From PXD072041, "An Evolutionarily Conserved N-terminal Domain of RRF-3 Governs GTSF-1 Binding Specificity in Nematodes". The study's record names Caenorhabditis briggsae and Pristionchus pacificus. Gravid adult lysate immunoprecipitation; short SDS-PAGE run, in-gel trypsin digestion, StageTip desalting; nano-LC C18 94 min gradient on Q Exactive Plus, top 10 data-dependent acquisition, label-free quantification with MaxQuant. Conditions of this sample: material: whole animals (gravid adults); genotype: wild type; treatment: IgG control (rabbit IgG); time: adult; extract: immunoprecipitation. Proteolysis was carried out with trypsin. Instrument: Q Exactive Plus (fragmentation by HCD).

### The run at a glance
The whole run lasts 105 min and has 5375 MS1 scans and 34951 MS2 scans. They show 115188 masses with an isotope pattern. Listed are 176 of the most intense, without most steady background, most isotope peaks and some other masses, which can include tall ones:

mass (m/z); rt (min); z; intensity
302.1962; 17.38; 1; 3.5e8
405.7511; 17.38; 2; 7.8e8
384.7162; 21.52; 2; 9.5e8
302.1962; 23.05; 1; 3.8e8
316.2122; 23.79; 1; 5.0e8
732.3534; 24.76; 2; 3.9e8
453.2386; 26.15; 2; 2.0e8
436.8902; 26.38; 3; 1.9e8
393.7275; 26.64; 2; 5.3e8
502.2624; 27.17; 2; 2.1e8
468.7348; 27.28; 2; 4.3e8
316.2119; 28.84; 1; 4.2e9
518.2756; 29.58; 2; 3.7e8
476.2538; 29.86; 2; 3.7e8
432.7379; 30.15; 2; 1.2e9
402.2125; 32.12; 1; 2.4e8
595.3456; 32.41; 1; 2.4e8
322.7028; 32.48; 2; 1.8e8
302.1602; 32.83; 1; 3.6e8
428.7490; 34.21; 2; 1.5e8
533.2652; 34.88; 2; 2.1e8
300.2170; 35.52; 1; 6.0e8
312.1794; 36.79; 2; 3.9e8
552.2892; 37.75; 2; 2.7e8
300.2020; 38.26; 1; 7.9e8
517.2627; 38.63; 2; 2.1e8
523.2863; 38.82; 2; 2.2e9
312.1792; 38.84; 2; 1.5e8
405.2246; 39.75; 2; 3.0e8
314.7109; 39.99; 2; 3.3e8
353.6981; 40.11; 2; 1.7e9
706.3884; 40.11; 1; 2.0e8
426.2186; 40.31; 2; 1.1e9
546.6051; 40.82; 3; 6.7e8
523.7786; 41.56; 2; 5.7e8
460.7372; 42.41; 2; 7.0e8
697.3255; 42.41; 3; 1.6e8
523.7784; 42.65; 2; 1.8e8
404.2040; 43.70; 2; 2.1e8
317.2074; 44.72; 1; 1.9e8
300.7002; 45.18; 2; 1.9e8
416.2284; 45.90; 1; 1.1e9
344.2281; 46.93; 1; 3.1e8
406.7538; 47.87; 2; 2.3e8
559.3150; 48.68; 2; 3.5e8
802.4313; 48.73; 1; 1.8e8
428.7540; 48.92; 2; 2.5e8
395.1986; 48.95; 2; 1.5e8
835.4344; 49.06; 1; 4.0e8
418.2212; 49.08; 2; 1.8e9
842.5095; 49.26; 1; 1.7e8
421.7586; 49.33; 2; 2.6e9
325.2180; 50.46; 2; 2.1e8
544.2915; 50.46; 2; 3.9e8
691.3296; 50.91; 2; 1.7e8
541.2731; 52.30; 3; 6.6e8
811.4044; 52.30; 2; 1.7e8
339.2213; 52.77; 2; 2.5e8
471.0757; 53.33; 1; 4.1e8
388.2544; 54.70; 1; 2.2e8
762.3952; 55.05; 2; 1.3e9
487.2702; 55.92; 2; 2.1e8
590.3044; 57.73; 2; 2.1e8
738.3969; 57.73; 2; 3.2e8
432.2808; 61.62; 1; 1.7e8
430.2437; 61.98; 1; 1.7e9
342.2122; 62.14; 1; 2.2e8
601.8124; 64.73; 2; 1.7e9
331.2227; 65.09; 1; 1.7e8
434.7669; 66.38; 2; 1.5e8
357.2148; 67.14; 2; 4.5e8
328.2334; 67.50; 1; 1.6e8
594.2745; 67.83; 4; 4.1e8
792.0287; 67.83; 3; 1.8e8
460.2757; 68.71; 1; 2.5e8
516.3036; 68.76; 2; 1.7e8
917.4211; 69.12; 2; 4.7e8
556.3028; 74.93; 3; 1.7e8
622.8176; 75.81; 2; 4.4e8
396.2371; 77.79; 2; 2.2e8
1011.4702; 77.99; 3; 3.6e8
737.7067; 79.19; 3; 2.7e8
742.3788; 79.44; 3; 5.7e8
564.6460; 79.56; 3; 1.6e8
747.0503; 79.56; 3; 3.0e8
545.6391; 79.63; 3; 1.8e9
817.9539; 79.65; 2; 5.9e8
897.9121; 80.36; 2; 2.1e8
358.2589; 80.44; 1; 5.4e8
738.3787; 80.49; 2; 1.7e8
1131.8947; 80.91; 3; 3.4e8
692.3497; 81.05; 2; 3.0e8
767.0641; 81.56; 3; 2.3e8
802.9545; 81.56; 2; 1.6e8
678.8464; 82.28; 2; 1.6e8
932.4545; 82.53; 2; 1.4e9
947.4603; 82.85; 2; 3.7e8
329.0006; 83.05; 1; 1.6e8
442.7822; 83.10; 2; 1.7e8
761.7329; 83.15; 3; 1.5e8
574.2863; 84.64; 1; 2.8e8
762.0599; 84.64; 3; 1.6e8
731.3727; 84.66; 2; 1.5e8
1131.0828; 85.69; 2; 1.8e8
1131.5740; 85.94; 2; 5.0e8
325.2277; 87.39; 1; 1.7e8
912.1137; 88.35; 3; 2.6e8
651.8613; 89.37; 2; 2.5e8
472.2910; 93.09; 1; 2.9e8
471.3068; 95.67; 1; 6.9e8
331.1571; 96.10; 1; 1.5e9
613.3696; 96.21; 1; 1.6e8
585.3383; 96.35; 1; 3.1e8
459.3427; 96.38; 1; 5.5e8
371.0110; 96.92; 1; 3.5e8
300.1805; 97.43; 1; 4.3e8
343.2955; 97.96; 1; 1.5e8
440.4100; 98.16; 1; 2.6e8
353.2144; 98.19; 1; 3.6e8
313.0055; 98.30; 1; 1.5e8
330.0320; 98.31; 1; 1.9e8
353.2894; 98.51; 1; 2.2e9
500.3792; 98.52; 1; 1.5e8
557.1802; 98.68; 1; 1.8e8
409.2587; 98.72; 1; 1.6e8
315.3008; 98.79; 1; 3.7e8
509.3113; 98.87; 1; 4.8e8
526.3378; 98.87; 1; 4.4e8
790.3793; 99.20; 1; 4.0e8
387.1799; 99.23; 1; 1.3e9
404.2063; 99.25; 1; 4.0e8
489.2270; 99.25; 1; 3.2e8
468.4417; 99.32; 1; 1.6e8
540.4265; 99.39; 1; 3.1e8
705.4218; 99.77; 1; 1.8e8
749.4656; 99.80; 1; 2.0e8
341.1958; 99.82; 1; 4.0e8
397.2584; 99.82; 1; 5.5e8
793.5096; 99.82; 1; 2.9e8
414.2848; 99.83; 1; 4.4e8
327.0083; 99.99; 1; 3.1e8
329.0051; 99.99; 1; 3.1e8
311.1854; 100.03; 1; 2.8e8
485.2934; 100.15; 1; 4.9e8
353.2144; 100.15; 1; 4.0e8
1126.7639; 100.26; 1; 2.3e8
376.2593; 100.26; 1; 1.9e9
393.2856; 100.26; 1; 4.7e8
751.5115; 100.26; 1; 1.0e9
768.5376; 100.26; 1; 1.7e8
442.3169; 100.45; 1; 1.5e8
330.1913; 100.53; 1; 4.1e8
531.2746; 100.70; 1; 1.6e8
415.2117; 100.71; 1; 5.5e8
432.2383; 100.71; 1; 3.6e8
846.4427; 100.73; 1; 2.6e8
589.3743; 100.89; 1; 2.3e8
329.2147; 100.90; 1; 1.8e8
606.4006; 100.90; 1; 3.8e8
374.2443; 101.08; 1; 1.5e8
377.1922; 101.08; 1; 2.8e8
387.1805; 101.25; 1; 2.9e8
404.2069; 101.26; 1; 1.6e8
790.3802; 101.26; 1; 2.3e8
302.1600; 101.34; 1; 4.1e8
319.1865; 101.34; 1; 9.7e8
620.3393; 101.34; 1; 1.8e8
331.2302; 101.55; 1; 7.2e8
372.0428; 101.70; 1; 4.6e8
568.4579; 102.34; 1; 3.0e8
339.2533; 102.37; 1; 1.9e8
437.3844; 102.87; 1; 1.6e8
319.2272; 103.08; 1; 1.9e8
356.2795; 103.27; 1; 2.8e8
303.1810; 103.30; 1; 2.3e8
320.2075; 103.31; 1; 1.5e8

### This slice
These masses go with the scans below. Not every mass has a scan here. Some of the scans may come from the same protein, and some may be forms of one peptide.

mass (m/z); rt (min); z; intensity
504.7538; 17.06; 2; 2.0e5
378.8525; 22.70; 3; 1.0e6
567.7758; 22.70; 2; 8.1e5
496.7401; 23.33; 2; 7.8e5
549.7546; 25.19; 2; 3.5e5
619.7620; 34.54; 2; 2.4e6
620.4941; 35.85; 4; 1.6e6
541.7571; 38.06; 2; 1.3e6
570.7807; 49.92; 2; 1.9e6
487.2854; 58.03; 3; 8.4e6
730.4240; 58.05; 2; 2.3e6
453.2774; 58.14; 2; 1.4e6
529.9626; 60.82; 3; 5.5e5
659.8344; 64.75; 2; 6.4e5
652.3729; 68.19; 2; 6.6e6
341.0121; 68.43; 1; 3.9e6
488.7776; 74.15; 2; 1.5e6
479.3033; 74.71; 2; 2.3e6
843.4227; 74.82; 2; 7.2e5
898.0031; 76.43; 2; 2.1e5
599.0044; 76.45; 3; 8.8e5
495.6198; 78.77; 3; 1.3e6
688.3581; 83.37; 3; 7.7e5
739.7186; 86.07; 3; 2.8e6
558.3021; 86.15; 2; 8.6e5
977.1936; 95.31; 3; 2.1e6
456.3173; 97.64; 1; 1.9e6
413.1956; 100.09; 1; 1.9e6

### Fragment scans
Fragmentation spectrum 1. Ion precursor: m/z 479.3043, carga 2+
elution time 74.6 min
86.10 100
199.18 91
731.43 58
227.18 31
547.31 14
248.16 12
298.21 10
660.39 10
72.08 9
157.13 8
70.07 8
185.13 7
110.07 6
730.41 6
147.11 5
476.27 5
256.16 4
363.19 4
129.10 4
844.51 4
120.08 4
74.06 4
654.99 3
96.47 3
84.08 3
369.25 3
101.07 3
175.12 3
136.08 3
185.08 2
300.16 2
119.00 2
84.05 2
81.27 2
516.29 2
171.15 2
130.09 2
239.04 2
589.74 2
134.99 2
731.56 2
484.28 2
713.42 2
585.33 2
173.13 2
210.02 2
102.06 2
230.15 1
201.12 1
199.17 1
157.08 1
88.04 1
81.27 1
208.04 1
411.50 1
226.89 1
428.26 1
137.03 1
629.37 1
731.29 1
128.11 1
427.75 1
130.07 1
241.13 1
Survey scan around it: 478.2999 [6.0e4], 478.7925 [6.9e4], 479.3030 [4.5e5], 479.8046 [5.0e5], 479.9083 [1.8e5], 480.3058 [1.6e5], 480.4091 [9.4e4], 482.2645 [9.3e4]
Sequences that fit:
1. LIAIALDTK 99%
From: Pyruvate kinase (WBGene00108891, A0A2A6BV53, Pristionchus pacificus)
Identified fragments: 86.10 imm(L/I), 199.18 a2, 731.43 y7, 227.18 b2, 547.31 y5, 248.16 y2, 298.21 b3, 660.39 y6, 157.13 IA-CO internal, 185.13 IA internal, 147.11 y1, 476.27 y4, 256.16 AIA internal, 363.19 y3, 129.10 y1-H2O, 844.51 y8, 74.06 imm(T), 84.08 imm(K-NH3), 369.25 IAIA internal, 300.16 ALD internal, 130.09 y1-NH3, 713.42 y7-H2O, 230.15 y2-H2O, 88.04 imm(D)

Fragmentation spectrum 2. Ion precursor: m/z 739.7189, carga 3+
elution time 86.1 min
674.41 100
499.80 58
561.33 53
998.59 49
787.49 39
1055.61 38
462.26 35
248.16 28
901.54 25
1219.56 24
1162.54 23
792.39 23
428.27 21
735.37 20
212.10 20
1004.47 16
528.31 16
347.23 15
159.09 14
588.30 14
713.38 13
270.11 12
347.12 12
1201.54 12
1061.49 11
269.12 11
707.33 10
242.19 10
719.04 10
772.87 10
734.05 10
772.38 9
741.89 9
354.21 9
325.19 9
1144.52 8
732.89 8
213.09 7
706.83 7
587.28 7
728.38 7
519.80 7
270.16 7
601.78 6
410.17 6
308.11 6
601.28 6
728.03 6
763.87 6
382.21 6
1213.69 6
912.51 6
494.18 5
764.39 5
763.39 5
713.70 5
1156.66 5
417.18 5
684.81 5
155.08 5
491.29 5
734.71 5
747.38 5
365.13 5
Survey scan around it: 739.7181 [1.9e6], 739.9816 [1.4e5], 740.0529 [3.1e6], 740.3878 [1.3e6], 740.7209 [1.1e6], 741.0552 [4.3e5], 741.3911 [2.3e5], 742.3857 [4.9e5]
Sequences that fit:
1. KIWC(cam)FGPDGTGPNILVDVTK 99%
From: Pyruvate kinase (WBGene00108891, A0A2A6BV53, Pristionchus pacificus)
Identified fragments: 674.41 y6, 499.80 y9²⁺, 561.33 y5, 998.59 y9, 787.49 y7, 1055.61 y10, 462.26 y4, 248.16 y2, 901.54 y8, 1219.56 b11, 1162.54 b10, 792.39 b6, 428.27 b3, 735.37 b5, 212.10 PN internal, 1004.47 b8, 528.31 y10²⁺, 347.23 y3, 159.09 imm(W), 588.30 b4, 270.11 GPD internal, 347.12 WC(cam) internal, 1201.54 b11-H2O, 1061.49 b9, 269.12 GPN internal, 707.33 b13-H2O²⁺ isotope, 242.19 b2, 772.87 b14²⁺ isotope, 734.05 precursor-NH3³⁺, 772.38 b14²⁺, 741.89 y15²⁺, 325.19 PNI internal, 1144.52 b10-H2O, 732.89 y15-H2O²⁺, 213.09 PD internal, 706.83 b13-H2O²⁺, 519.80 y10-NH3²⁺, 601.78 b11-H2O²⁺ isotope, 308.11 C(cam)F internal, 601.28 b11-H2O²⁺, 763.87 b14-NH3²⁺, 1213.69 y12, 494.18 WC(cam)F internal, 764.39 a6, 1156.66 y11, 417.18 FGPD internal, 155.08 GP internal, 491.29 y9-NH3²⁺, 365.13 C(cam)FG internal

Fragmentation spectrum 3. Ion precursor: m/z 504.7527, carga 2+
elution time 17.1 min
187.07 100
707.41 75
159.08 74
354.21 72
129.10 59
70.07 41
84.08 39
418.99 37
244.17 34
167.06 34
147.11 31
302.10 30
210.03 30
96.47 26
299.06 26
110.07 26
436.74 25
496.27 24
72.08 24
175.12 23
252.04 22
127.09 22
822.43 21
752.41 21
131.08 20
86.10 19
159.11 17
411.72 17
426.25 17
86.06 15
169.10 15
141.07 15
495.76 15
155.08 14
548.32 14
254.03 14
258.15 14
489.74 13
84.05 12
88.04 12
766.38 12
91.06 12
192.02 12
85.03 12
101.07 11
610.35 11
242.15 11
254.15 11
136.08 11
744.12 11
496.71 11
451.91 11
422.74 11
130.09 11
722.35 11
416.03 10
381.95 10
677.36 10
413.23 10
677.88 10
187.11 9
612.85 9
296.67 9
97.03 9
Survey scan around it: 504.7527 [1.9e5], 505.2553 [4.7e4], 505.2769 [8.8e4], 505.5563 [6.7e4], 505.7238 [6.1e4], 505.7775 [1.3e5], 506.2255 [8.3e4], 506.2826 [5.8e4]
Sequences that fit:
1. DADPATYKK 40%
From: Uncharacterized protein (WBGene00099388, A0A2A6B8E4, Pristionchus pacificus), if the peptide is right
Identified fragments: 187.07 b2, 707.41 y6, 159.08 a2, 354.21 y6²⁺, 129.10 y1-H2O, 70.07 imm(P), 84.08 imm(K-NH3), 147.11 y1, 302.10 b3, 822.43 y7, 411.72 y7²⁺, 88.04 a1, 610.35 y5, 136.08 imm(Y), 130.09 y1-NH3

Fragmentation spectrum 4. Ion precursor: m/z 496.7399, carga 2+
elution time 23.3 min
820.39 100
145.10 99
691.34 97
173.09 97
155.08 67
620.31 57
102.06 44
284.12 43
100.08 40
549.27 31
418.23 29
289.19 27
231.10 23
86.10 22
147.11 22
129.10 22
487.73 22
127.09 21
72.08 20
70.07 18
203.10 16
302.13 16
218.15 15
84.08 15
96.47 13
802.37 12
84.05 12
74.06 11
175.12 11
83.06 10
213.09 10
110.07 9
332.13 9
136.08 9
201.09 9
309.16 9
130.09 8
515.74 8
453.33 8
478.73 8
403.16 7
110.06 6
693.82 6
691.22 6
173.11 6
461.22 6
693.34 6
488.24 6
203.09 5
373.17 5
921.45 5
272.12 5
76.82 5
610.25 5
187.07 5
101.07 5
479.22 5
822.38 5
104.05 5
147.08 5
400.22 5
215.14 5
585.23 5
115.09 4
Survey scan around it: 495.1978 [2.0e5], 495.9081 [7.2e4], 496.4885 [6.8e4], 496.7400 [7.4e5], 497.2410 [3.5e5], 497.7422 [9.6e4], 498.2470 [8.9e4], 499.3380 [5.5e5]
Sequences that fit:
1. ATEAAMEAAK 99%
From: Pyruvate kinase (WBGene00108891, A0A2A6BV53, Pristionchus pacificus)
Identified fragments: 820.39 y8, 145.10 a2, 691.34 y7, 173.09 b2, 155.08 b2-H2O, 620.31 y6, 102.06 imm(E), 284.12 b3-H2O, 549.27 y5, 418.23 y4, 289.19 y3, 231.10 TE internal, 147.11 y1, 129.10 y1-H2O, 487.73 precursor-H2O²⁺, 203.10 TE-CO internal, 302.13 b3, 218.15 y2, 84.08 imm(K-NH3), 802.37 y8-H2O, 84.05 imm(E-H2O), 74.06 imm(T), 213.09 TE-H2O internal, 332.13 AME internal, 201.09 EA internal, 130.09 y1-NH3, 403.16 EAAM internal, 461.22 y9²⁺, 203.09 AM internal, 373.17 b4, 272.12 EAA internal, 104.05 imm(M), 400.22 y4-H2O

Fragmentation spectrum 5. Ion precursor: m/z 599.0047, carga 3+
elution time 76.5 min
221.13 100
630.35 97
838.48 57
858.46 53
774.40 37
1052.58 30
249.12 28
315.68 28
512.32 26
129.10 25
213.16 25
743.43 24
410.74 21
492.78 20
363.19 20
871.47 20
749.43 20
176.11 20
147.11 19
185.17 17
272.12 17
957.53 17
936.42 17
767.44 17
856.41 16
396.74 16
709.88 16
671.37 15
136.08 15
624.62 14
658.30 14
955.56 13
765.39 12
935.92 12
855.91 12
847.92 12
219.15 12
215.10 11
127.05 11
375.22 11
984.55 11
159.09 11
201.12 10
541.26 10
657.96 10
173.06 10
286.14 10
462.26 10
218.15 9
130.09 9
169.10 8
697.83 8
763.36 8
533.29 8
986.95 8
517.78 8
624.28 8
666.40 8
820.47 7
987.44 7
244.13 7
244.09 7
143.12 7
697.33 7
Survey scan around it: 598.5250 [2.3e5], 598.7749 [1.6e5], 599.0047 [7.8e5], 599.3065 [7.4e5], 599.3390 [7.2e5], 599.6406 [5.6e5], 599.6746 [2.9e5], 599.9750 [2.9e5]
Sequences that fit:
1. KGVNLPGTAVDLPAVSEK 99%
From: Pyruvate kinase (WBGene00108891, A0A2A6BV53, Pristionchus pacificus)
Identified fragments: 630.35 y6, 838.48 b9, 858.46 y8, 1052.58 b11, 315.68 y6²⁺, 512.32 b5, 129.10 y1-H2O, 743.43 y7, 410.74 b9-H2O²⁺, 363.19 y3, 749.43 b8-H2O, 147.11 y1, 957.53 y9, 767.44 b8, 215.10 VD internal, 375.22 b8-H2O²⁺, 541.26 PGTAVD internal, 286.14 AVD internal, 462.26 y4, 130.09 y1-NH3, 169.10 b2-NH3, 533.29 y5, 517.78 b11-H2O²⁺, 666.40 b7, 820.47 b9-H2O

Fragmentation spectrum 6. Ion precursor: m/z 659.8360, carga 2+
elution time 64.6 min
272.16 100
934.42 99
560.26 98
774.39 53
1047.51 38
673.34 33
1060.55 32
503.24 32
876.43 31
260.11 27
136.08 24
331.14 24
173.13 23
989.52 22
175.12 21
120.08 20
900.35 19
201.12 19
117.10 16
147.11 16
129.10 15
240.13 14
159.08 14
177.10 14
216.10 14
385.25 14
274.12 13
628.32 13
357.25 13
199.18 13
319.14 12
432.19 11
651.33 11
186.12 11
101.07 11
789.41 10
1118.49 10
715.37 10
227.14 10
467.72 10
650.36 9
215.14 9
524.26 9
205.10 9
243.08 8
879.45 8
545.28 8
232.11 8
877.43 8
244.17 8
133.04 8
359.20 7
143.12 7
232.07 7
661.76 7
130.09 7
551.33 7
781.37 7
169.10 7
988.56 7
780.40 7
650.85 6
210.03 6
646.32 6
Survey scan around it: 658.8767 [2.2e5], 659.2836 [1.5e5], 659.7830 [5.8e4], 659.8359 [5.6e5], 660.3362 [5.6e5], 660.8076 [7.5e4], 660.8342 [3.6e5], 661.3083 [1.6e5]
Sequences that fit:
1. TGIIC(cam)TIGPAC(cam)R 99%
From: Pyruvate kinase (WBGene00108891, A0A2A6BV53, Pristionchus pacificus)
Identified fragments: 272.16 b3, 934.42 y8, 560.26 y5, 774.39 y7, 1047.51 y9, 673.34 y6, 503.24 y4, 175.12 y1, 159.08 b2, 385.25 b4, 274.12 IC(cam) internal, 357.25 a4, 432.19 C(cam)TIG internal, 467.72 y8²⁺, 215.14 TI internal, 524.26 y9²⁺, 545.28 b5, 244.17 a3, 133.04 imm(C(cam)), 232.07 AC(cam) internal, 169.10 PA internal, 646.32 b6

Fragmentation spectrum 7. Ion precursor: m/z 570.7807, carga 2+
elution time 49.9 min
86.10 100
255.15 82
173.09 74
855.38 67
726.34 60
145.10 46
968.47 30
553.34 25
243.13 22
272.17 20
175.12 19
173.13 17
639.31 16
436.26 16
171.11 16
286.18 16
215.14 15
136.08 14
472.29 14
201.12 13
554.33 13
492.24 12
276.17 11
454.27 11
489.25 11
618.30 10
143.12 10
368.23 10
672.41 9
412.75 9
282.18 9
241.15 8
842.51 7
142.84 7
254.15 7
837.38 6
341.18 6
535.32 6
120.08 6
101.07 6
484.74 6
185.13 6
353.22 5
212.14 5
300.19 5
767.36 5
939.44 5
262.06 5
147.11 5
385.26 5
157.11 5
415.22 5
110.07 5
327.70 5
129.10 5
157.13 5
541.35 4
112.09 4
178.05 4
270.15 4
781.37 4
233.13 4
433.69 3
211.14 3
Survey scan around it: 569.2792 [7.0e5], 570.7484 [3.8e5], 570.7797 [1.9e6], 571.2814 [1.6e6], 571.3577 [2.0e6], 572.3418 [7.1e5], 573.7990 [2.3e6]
Sequences that fit:
1. TAIESFSETR 99%
From: Pyruvate kinase (WBGene00108891, A0A2A6BV53, Pristionchus pacificus)
Identified fragments: 86.10 imm(L/I), 173.09 b2, 855.38 y7, 726.34 y6, 145.10 a2, 968.47 y8, 243.13 IE internal, 175.12 y1, 639.31 y5, 286.18 b3, 215.14 IE-CO internal, 492.24 y4, 276.17 y2, 837.38 y7-H2O, 120.08 imm(F), 484.74 y8²⁺, 185.13 AI internal, 157.11 y1-H2O, 415.22 b4, 157.13 AI-CO internal, 112.09 imm(R-NH3)

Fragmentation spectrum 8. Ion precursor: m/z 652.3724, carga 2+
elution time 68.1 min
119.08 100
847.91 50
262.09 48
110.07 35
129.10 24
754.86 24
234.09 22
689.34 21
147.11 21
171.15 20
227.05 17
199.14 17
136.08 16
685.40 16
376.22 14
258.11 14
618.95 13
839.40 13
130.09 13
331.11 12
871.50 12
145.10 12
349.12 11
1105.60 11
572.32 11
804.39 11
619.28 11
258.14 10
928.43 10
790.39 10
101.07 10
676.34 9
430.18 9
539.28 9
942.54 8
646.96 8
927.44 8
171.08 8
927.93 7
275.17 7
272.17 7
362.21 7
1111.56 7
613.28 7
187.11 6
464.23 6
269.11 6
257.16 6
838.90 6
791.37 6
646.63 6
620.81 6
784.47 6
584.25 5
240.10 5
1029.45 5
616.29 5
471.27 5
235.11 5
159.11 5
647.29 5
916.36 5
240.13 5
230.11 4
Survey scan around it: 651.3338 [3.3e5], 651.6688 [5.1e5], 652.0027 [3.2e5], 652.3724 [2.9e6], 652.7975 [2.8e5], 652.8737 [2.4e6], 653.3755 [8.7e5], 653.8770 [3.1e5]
Sequences that fit:
1. VVYASVLTAQPR 99%
From: Pyruvate kinase (WBGene00108891, A0A2A6BV53, Pristionchus pacificus)
Identified fragments: 171.15 a2, 199.14 b2, 136.08 imm(Y), 685.40 y6, 871.50 y8, 1105.60 y10, 572.32 y5, 101.07 imm(Q), 942.54 y9, 272.17 y2, 362.21 b3, 784.47 y7, 471.27 y4

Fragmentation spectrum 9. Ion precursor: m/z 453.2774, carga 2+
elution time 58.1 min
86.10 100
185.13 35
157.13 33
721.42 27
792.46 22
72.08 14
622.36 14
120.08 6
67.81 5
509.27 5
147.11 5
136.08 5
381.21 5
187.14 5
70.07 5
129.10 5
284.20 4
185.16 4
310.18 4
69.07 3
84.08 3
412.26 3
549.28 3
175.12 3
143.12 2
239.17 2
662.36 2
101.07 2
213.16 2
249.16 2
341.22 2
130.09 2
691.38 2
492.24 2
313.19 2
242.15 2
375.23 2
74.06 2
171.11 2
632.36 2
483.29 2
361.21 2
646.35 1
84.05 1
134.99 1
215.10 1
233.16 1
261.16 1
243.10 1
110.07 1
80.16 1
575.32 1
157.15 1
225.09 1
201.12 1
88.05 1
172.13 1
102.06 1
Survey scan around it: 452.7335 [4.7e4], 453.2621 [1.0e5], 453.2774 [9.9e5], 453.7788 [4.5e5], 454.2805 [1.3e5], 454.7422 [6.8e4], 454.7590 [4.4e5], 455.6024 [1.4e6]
Sequences that fit:
1. IAGLGLYAK 75%
From: Uncharacterized protein (L3Y34_000988, A0AAE9IPS8, Caenorhabditis briggsae), if the peptide is right
Identified fragments: 86.10 imm(L/I), 185.13 b2, 157.13 a2, 721.42 y7, 792.46 y8, 147.11 y1, 136.08 imm(Y), 381.21 y3, 129.10 y1-H2O, 284.20 LGL internal, 84.08 imm(K-NH3), 412.26 b5, 143.12 GL-CO internal, 341.22 GLGL internal, 130.09 y1-NH3, 242.15 b3, 171.11 GL internal, 361.21 y7²⁺, 201.12 y2-NH3

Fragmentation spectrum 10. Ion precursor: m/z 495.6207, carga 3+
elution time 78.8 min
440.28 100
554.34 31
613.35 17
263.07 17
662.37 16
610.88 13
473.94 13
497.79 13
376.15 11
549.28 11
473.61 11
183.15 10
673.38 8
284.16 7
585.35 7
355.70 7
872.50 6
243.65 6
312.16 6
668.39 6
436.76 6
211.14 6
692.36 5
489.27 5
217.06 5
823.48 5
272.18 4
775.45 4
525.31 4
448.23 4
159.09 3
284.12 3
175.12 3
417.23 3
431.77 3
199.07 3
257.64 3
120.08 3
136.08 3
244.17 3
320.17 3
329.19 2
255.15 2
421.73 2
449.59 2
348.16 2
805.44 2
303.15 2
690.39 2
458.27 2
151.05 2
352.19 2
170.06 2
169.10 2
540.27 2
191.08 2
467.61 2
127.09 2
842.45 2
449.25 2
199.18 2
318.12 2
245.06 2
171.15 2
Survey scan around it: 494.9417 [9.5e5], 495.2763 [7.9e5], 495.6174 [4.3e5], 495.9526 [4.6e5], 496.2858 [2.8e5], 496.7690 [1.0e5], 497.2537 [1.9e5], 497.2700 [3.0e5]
Sequences that fit:
1. YRPPVPILTIC(cam)R 99%
From: Pyruvate kinase (WBGene00108891, A0A2A6BV53, Pristionchus pacificus)
Identified fragments: 613.35 b5, 662.37 y5, 549.28 y4, 585.35 a5, 355.70 b6²⁺, 872.50 y7, 436.76 y7²⁺, 823.48 b7, 775.45 y6, 448.23 y3, 175.12 y1, 417.23 b3, 257.64 b4²⁺, 136.08 imm(Y), 320.17 b2, 303.15 b2-NH3, 318.12 y2-NH3

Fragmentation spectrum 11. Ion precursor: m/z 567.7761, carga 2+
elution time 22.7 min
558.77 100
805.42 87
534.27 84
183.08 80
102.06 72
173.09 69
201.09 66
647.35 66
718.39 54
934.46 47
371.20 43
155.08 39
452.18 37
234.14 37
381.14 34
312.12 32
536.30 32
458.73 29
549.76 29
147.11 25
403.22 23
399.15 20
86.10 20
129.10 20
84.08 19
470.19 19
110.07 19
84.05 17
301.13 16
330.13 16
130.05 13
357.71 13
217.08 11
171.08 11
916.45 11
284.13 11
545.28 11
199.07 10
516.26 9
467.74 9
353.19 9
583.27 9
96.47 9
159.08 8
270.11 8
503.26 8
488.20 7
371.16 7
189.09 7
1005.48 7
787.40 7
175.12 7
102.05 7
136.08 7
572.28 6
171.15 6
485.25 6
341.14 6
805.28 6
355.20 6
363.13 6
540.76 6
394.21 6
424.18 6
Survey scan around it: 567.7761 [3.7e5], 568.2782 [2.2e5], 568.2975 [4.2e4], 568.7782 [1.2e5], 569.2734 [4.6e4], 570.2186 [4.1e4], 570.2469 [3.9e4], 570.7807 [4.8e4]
Sequences that fit:
1. EAESAIYHSK 99%
From: Pyruvate kinase (WBGene00108891, A0A2A6BV53, Pristionchus pacificus)
Identified fragments: 558.77 precursor-H2O²⁺, 805.42 y7, 534.27 y4, 183.08 b2-H2O, 102.06 a1, 173.09 a2, 201.09 b2, 647.35 y5, 718.39 y6, 934.46 y8, 371.20 y3, 234.14 y2, 312.12 b3-H2O, 458.73 y8-H2O²⁺, 147.11 y1, 403.22 y7²⁺, 399.15 b4-H2O, 86.10 imm(L/I), 129.10 y1-H2O, 84.08 imm(K-NH3), 470.19 b5-H2O, 110.07 imm(H), 84.05 imm(E-H2O), 301.13 YH internal, 330.13 b3, 217.08 ES internal, 916.45 y8-H2O, 199.07 ES-H2O internal, 516.26 y4-H2O, 467.74 y8²⁺, 353.19 y3-H2O, 583.27 b6-H2O, 159.08 SA internal, 503.26 y9²⁺, 488.20 b5, 189.09 ES-CO internal, 136.08 imm(Y), 485.25 AIYH internal, 394.21 y7-H2O²⁺

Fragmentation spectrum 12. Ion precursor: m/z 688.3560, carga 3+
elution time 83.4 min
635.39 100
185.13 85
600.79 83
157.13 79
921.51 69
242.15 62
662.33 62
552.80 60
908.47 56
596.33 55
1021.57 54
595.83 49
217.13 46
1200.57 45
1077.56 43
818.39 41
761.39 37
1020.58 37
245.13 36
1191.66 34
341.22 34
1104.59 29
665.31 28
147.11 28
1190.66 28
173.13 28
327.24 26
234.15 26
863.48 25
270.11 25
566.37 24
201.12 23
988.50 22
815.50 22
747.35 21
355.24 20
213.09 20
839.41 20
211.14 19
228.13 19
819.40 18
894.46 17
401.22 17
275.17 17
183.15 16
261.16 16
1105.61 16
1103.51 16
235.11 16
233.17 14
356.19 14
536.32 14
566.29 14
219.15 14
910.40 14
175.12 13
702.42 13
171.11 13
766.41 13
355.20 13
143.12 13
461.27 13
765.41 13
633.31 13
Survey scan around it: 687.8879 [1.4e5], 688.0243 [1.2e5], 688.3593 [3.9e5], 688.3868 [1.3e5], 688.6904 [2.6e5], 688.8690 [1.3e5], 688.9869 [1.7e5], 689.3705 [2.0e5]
Sequences that fit:
1. LHLTAVPMPDGLADDIEAGK 90%
From: Pyruvate kinase (WBGene00108891, A0A2A6BV53, Pristionchus pacificus)
Identified fragments: 635.39 b6, 600.79 y12²⁺, 242.15 GLA internal, 1200.57 y12, 818.39 y8, 147.11 y1, 863.48 b8, 270.11 PDG internal, 988.50 y10, 747.35 y7, 275.17 y3, 1103.51 y11, 536.32 b5
Probable co-eluting peptide: AGVQLFVGGFPER [z=2] - 175.12 y1, 228.13 b3, 356.19 b4, 401.22 y3, 662.33 y6, 761.39 y7, 908.47 y8

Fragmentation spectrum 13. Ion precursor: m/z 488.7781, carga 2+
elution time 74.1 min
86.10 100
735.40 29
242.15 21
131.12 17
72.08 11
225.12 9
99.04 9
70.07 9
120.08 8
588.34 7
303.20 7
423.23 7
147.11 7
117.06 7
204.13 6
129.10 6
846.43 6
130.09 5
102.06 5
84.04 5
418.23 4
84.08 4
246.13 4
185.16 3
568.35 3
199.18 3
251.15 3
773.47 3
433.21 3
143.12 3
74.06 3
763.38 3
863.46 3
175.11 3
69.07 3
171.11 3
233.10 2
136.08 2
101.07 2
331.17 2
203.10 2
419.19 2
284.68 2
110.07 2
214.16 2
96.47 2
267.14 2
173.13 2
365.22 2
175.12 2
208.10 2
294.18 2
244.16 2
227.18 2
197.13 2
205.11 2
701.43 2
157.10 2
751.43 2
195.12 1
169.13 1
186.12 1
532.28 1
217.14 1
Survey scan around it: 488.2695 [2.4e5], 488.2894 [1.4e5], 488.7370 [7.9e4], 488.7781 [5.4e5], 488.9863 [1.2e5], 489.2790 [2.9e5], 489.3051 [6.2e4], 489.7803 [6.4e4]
Sequences that fit:
1. IQFGIDVGK 99%
From: Pyruvate kinase (WBGene00108891, A0A2A6BV53, Pristionchus pacificus)
Identified fragments: 86.10 imm(L/I), 735.40 y7, 242.15 b2, 72.08 imm(V), 225.12 b2-NH3, 120.08 imm(F), 588.34 y6, 303.20 y3, 423.23 y8-H2O²⁺, 147.11 y1, 204.13 y2, 129.10 y1-H2O, 846.43 y8-NH3, 130.09 y1-NH3, 84.04 imm(Q-NH3), 418.23 y4, 84.08 imm(K-NH3), 433.21 FGID internal, 143.12 GI-CO internal, 863.46 y8, 171.11 GI internal, 101.07 imm(Q), 214.16 a2, 157.10 VG internal, 186.12 y2-H2O

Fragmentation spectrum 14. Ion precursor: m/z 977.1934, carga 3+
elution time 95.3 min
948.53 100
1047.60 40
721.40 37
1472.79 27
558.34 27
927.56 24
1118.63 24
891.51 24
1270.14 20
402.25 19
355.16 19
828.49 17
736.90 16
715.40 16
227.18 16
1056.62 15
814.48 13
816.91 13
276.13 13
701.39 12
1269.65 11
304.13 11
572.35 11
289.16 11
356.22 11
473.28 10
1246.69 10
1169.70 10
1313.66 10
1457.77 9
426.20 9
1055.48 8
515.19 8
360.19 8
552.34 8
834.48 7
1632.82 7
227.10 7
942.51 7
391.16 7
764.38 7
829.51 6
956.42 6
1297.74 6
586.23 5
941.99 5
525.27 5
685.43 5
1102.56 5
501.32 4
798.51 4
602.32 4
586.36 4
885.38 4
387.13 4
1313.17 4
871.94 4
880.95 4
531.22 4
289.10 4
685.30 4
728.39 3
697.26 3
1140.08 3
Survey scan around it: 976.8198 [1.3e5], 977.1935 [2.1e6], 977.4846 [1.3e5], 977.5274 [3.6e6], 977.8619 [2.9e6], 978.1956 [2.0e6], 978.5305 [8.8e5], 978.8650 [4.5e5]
Sequences that fit:
1. LLEPVYLVEIQC(cam)PEQAVGGIYGVLNR 99%
From: Pyruvate kinase (WBGene00108891, A0A2A6BV53, Pristionchus pacificus)
Identified fragments: 948.53 y9, 1047.60 y10, 721.40 y6, 1472.79 y14, 558.34 y5, 927.56 b8, 1118.63 y11, 891.51 y8, 402.25 y3, 355.16 PEQ internal, 828.49 b7, 736.90 y14²⁺, 715.40 b6, 227.18 b2, 816.91 y15²⁺, 701.39 PVYLVE internal, 572.35 PVYLV internal, 289.16 y2, 356.22 b3, 473.28 PVYL internal, 1246.69 y12, 1457.77 b12, 426.20 PEQA internal, 515.19 QC(cam)PE internal, 360.19 PVY internal, 552.34 b5, 834.48 y7, 1632.82 y15, 227.10 EP internal, 1297.74 b11, 525.27 PEQAV internal, 501.32 y4, 387.13 C(cam)PE internal, 871.94 y16-H2O²⁺, 880.95 y16²⁺, 531.22 EIQC(cam) internal, 289.10 QC(cam) internal, 728.39 y14-NH3²⁺

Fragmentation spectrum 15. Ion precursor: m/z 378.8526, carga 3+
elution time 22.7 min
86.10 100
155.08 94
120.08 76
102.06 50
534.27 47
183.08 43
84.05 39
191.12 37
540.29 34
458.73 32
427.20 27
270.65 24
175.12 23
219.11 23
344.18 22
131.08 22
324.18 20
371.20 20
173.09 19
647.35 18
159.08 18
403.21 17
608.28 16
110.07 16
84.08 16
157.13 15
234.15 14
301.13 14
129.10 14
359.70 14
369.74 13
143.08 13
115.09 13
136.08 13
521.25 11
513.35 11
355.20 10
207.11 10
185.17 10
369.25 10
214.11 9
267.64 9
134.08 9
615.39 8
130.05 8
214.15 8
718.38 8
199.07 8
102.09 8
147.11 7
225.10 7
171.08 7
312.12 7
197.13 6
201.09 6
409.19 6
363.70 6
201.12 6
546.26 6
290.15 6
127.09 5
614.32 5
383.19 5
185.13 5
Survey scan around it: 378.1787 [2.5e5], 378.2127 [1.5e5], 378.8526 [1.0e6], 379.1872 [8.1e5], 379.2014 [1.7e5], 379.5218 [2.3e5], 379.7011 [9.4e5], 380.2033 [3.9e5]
Same neutral mass as scan 11, in a different charge state and at about the same time. The peaks in common include scan 11's b2, y1, y2, y3, y4, y5, y6 and y7²⁺.
Sequences that fit:
1. EAESAIYHSK 99%
From: Pyruvate kinase (WBGene00108891, A0A2A6BV53, Pristionchus pacificus)
Identified fragments: 86.10 imm(L/I), 102.06 a1, 534.27 y4, 183.08 b2-H2O, 84.05 imm(E-H2O), 458.73 y8-H2O²⁺, 324.18 y5²⁺, 371.20 y3, 173.09 a2, 647.35 y5, 403.21 y7²⁺, 110.07 imm(H), 84.08 imm(K-NH3), 234.15 y2, 129.10 y1-H2O, 359.70 y6²⁺, 136.08 imm(Y), 267.64 y4²⁺, 718.38 y6, 147.11 y1, 312.12 b3-H2O, 201.09 b2

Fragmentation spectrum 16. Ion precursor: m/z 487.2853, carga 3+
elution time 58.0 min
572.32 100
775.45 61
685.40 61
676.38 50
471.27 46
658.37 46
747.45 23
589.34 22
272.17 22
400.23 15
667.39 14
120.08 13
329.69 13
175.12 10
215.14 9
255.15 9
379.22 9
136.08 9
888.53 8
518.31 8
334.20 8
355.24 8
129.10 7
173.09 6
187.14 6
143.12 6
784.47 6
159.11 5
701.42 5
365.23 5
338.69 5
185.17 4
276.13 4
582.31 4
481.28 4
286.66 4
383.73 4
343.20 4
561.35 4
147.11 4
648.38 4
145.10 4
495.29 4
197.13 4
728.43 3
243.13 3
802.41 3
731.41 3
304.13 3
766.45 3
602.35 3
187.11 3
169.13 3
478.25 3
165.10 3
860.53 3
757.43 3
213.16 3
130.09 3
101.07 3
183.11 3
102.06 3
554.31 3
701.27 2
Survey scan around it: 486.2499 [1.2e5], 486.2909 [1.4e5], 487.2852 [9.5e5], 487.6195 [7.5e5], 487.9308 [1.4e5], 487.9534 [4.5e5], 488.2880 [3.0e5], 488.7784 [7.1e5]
Against scan 8, this peptide measures about 156.10 Da heavier. Recurring here: that scan's y2, y4, y5, y6 and y7. Moved by the same mass: that scan's b2 to 355.24 (b3 here), b3 to 518.31 (b4 here).
Sequences that fit:
1. RVVYASVLTAQPR 99%
From: Pyruvate kinase (WBGene00108891, A0A2A6BV53, Pristionchus pacificus)
Identified fragments: 572.32 y5, 775.45 b7, 685.40 y6, 676.38 b6, 471.27 y4, 658.37 b6-H2O, 747.45 a7, 589.34 b5, 272.17 y2, 400.23 y3, 667.39 y6-H2O, 329.69 b6-H2O²⁺, 175.12 y1, 215.14 LT internal, 255.15 y2-NH3, 379.22 b7-H2O²⁺, 136.08 imm(Y), 888.53 b8, 518.31 b4, 334.20 y6-H2O²⁺, 355.24 b3, 173.09 TA internal, 187.14 LT-CO internal, 784.47 y7, 159.11 SV-CO internal, 338.69 b6²⁺, 185.17 VL-CO internal, 481.28 precursor-H2O³⁺, 286.66 y5²⁺, 383.73 y7-H2O²⁺, 343.20 y6²⁺, 561.35 a5, 145.10 TA-CO internal, 495.29 b9²⁺, 197.13 LT-H2O internal, 766.45 y7-H2O, 187.11 SV internal, 213.16 VL internal, 101.07 imm(Q), 554.31 y5-H2O

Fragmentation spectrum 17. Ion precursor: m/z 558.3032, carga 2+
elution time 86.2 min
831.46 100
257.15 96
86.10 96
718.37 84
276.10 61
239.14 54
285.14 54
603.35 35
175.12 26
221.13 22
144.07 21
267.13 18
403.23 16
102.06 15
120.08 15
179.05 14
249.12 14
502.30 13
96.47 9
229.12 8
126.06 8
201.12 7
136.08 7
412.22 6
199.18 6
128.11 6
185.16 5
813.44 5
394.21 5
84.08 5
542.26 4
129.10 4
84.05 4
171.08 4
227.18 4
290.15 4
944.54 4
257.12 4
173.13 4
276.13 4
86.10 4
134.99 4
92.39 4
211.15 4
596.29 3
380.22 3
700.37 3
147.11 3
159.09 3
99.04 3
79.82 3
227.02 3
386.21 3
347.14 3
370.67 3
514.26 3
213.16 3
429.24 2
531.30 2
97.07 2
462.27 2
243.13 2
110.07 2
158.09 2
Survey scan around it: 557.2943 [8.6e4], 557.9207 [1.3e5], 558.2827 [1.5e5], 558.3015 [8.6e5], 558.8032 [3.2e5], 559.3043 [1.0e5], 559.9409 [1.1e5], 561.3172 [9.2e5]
Sequences that fit: not identified

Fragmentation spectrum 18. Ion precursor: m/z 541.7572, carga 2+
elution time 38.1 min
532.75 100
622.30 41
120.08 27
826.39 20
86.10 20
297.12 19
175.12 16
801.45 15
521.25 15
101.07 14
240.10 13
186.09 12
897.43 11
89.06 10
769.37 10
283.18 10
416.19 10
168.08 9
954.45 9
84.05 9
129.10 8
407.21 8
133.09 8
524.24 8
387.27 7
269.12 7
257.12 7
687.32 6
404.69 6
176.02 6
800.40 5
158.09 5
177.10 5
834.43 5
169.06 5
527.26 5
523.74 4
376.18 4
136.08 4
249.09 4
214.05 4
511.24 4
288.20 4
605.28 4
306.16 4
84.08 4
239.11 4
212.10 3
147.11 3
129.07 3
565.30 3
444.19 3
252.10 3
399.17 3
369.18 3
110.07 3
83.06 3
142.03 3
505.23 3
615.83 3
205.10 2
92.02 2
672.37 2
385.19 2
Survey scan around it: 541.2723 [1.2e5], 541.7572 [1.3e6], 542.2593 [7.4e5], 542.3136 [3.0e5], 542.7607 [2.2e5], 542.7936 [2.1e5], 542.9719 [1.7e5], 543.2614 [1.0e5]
Sequences that fit:
1. QGAGFTNTMR 99%
From: Pyruvate kinase (WBGene00108891, A0A2A6BV53, Pristionchus pacificus)
Identified fragments: 532.75 precursor-H2O²⁺, 622.30 y5, 120.08 imm(F), 826.39 y7, 297.12 b4-NH3, 175.12 y1, 521.25 y4, 101.07 a1, 240.10 b3-NH3, 186.09 b2, 897.43 y8, 769.37 y6, 168.08 b2-H2O, 954.45 y9, 84.05 imm(Q-NH3), 407.21 y3, 257.12 b3, 404.69 y7-H2O²⁺, 158.09 a2, 169.06 b2-NH3, 376.18 y6-H2O²⁺, 605.28 y5-NH3, 306.16 y2, 239.11 b3-H2O, 129.07 GA internal, 444.19 b5-NH3, 205.10 GF internal, 385.19 y6²⁺

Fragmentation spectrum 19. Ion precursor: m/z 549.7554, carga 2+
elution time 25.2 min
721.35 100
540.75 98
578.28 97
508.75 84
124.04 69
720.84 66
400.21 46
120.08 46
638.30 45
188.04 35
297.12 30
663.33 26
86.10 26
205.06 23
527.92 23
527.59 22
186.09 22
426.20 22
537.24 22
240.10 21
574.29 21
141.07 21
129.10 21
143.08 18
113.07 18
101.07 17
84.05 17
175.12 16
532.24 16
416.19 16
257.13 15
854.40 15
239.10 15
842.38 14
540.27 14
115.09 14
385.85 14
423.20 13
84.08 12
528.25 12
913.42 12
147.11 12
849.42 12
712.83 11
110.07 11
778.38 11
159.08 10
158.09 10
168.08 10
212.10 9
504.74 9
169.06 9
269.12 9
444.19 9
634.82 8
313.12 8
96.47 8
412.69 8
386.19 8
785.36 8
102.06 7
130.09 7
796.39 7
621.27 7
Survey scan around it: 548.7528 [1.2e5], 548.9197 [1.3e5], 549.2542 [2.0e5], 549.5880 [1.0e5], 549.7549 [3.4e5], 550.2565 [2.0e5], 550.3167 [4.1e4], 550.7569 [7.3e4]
Against scan 18, the neutral mass is about 16.00 Da heavier. Shared peaks include that scan's b2, b3 and y1. Moved by the same mass: that scan's y3 to 423.20, y4 to 537.24, y5 to 638.30, y6 to 785.36, y7 to 842.38.
Sequences that fit:
1. QGAGFTNTM(ox)R 99%
From: Pyruvate kinase (WBGene00108891, A0A2A6BV53, Pristionchus pacificus)
Identified fragments: 540.75 precursor-H2O²⁺, 120.08 imm(F), 638.30 y5, 297.12 b4-NH3, 186.09 b2, 537.24 y4, 240.10 b3-NH3, 574.29 y5-CH4SO, 101.07 a1, 84.05 imm(Q-NH3), 175.12 y1, 257.13 b3, 842.38 y7, 423.20 y3, 913.42 y8, 849.42 y8-CH4SO, 778.38 y7-CH4SO, 158.09 a2, 168.08 b2-H2O, 169.06 b2-NH3, 444.19 b5-NH3, 412.69 y7-H2O²⁺, 785.36 y6, 621.27 y5-NH3

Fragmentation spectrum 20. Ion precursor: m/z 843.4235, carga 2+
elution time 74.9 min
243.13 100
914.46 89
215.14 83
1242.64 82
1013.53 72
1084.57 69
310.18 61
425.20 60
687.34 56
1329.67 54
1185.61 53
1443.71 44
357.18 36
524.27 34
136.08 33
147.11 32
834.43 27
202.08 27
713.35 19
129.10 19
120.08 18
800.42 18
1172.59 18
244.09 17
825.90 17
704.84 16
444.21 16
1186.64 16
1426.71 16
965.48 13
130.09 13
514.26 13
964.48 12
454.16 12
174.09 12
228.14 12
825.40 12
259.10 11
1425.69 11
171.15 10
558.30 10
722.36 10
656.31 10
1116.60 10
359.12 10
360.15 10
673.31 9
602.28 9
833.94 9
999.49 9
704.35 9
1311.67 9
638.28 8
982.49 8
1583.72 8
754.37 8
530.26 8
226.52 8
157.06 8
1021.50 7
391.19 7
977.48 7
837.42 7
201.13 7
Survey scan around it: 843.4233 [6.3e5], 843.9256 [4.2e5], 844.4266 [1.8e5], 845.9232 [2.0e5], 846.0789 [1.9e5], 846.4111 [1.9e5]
Sequences that fit:
1. LENSGTAVNLYVDYK 99%
From: Pyruvate kinase (WBGene00108891, A0A2A6BV53, Pristionchus pacificus)
Identified fragments: 243.13 b2, 914.46 y7, 215.14 a2, 1242.64 y11, 1013.53 y8, 1084.57 y9, 310.18 y2, 425.20 y3, 687.34 y5, 1329.67 y12, 1185.61 y10, 1443.71 y13, 357.18 b3, 524.27 y4, 136.08 imm(Y), 147.11 y1, 834.43 precursor-H2O²⁺, 202.08 NS internal, 713.35 y13-H2O²⁺, 129.10 y1-H2O, 800.42 y6, 244.09 EN internal, 444.21 b4, 130.09 y1-NH3, 174.09 NS-CO internal, 228.14 NL internal, 259.10 NSG internal, 1425.69 y13-H2O, 722.36 y13²⁺, 360.15 NSGT internal, 673.31 b7, 602.28 b6, 1311.67 y12-H2O, 982.49 b10-NH3, 754.37 b8-H2O, 391.19 NLY internal

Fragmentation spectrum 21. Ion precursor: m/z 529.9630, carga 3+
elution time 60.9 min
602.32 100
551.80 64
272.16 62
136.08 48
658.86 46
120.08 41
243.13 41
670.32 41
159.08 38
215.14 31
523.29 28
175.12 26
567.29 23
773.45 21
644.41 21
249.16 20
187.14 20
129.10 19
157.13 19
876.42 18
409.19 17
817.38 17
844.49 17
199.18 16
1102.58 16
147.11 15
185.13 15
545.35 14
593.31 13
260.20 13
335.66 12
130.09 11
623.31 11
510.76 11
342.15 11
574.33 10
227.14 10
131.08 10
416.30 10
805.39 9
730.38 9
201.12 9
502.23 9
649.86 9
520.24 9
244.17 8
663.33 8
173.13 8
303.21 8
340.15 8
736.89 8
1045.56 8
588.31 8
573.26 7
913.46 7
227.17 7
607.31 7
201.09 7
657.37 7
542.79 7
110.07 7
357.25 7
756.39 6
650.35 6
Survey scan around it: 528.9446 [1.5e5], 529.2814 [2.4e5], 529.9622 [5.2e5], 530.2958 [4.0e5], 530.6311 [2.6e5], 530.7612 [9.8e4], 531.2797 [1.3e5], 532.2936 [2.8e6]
Sequences that fit:
1. TGLLTGGGSAEVELKR 99%
From: Pyruvate kinase (WBGene00108891, A0A2A6BV53, Pristionchus pacificus)
Identified fragments: 602.32 y12²⁺, 551.80 y11²⁺, 272.16 b3, 658.86 y13²⁺, 243.13 EL internal, 159.08 b2, 215.14 LT internal, 523.29 y10²⁺, 175.12 y1, 773.45 y6, 644.41 y5, 187.14 LT-CO internal, 844.49 y7, 199.18 LL-CO internal, 1102.58 y11, 593.31 y12-H2O²⁺, 131.08 a2, 416.30 y3, 649.86 y13-H2O²⁺, 244.17 a3, 303.21 y2, 1045.56 y10, 227.17 LL internal, 201.09 AE internal, 542.79 y11-H2O²⁺, 650.35 y13-NH3²⁺

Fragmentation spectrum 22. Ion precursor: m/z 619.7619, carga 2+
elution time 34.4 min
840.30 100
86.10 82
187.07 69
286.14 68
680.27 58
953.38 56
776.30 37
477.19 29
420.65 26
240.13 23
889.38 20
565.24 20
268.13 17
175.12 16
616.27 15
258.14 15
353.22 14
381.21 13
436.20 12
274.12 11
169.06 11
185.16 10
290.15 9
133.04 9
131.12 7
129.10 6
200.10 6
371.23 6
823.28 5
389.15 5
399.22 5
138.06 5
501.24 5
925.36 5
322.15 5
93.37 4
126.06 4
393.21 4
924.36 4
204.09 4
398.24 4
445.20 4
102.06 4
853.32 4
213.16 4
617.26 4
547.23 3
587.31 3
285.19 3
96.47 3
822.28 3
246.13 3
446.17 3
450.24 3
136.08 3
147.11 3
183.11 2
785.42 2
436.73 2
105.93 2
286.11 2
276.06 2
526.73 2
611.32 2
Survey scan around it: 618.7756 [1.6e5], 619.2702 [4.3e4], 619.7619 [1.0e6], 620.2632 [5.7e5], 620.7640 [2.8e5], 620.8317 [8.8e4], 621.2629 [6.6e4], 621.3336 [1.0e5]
Sequences that fit:
1. EGVLC(cam)DENM(ox)R 99%
From: Pyruvate kinase (WBGene00108891, A0A2A6BV53, Pristionchus pacificus)
Identified fragments: 840.30 y6, 86.10 imm(L/I), 187.07 b2, 286.14 b3, 680.27 y5, 953.38 y7, 776.30 y6-CH4SO, 477.19 y7²⁺, 420.65 y6²⁺, 889.38 y7-CH4SO, 565.24 y4, 268.13 b3-H2O, 175.12 y1, 616.27 y5-CH4SO, 258.14 a3, 381.21 b4-H2O, 436.20 y3, 274.12 LC(cam) internal, 169.06 b2-H2O, 185.16 VL-CO internal, 133.04 imm(C(cam)), 371.23 a4, 823.28 y6-NH3, 389.15 LC(cam)D internal, 399.22 b4, 501.24 y4-CH4SO, 322.15 y2, 445.20 y7-CH4SO²⁺, 102.06 a1, 213.16 VL internal, 547.23 y4-H2O, 246.13 LC(cam)-CO internal, 276.06 C(cam)D internal, 526.73 y8²⁺

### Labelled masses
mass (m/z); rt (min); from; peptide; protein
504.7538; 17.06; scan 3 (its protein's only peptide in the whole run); DADPATYKK (only a guess); Uncharacterized protein (A0A2A6B8E4), if the peptide is right (rests on one peptide)
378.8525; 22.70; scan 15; EAESAIYHSK; Pyruvate kinase (A0A2A6BV53)
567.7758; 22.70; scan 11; EAESAIYHSK; Pyruvate kinase (A0A2A6BV53)
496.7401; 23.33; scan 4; ATEAAMEAAK; Pyruvate kinase (A0A2A6BV53)
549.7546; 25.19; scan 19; QGAGFTNTM(ox)R; Pyruvate kinase (A0A2A6BV53)
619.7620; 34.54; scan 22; EGVLC(cam)DENM(ox)R; Pyruvate kinase (A0A2A6BV53)
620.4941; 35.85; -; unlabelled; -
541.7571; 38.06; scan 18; QGAGFTNTMR; Pyruvate kinase (A0A2A6BV53)
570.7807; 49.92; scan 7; TAIESFSETR; Pyruvate kinase (A0A2A6BV53)
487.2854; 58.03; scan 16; RVVYASVLTAQPR; Pyruvate kinase (A0A2A6BV53)
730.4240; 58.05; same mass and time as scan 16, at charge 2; RVVYASVLTAQPR; Pyruvate kinase (A0A2A6BV53)
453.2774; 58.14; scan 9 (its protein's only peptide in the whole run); IAGLGLYAK (uncertain); Uncharacterized protein (A0AAE9IPS8), if the peptide is right (rests on one peptide)
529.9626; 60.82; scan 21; TGLLTGGGSAEVELKR; Pyruvate kinase (A0A2A6BV53)
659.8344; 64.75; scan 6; TGIIC(cam)TIGPAC(cam)R; Pyruvate kinase (A0A2A6BV53)
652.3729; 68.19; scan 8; VVYASVLTAQPR; Pyruvate kinase (A0A2A6BV53)
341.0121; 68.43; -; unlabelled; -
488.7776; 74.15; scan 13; IQFGIDVGK; Pyruvate kinase (A0A2A6BV53)
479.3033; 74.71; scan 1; LIAIALDTK; Pyruvate kinase (A0A2A6BV53)
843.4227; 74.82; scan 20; LENSGTAVNLYVDYK; Pyruvate kinase (A0A2A6BV53)
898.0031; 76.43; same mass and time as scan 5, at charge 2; KGVNLPGTAVDLPAVSEK; Pyruvate kinase (A0A2A6BV53)
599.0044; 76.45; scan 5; KGVNLPGTAVDLPAVSEK; Pyruvate kinase (A0A2A6BV53)
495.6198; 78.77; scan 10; YRPPVPILTIC(cam)R; Pyruvate kinase (A0A2A6BV53)
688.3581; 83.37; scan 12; LHLTAVPMPDGLADDIEAGK; Pyruvate kinase (A0A2A6BV53)
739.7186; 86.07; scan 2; KIWC(cam)FGPDGTGPNILVDVTK; Pyruvate kinase (A0A2A6BV53)
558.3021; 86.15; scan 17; unlabelled; -
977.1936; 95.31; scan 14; LLEPVYLVEIQC(cam)PEQAVGGIYGVLNR; Pyruvate kinase (A0A2A6BV53)
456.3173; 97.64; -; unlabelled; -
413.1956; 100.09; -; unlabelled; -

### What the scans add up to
- Scans 1, 2, 4, 5, 6, 7, 8, 10, 11, 12, 13, 14, 15, 16, 18, 19, 20, 21 and 22: 17 peptides of Pyruvate kinase (WBGene00108891, A0A2A6BV53, Pristionchus pacificus). These scans cover residues 596-615, 642-661, 683-692, 721-759, 875-884, 938-949, 986-1004, 1010-1025, 1037-1051, 1096-1113, 1273-1282, 1333-1344, 1399-1407 and 1426-1435 of its 1440 residues.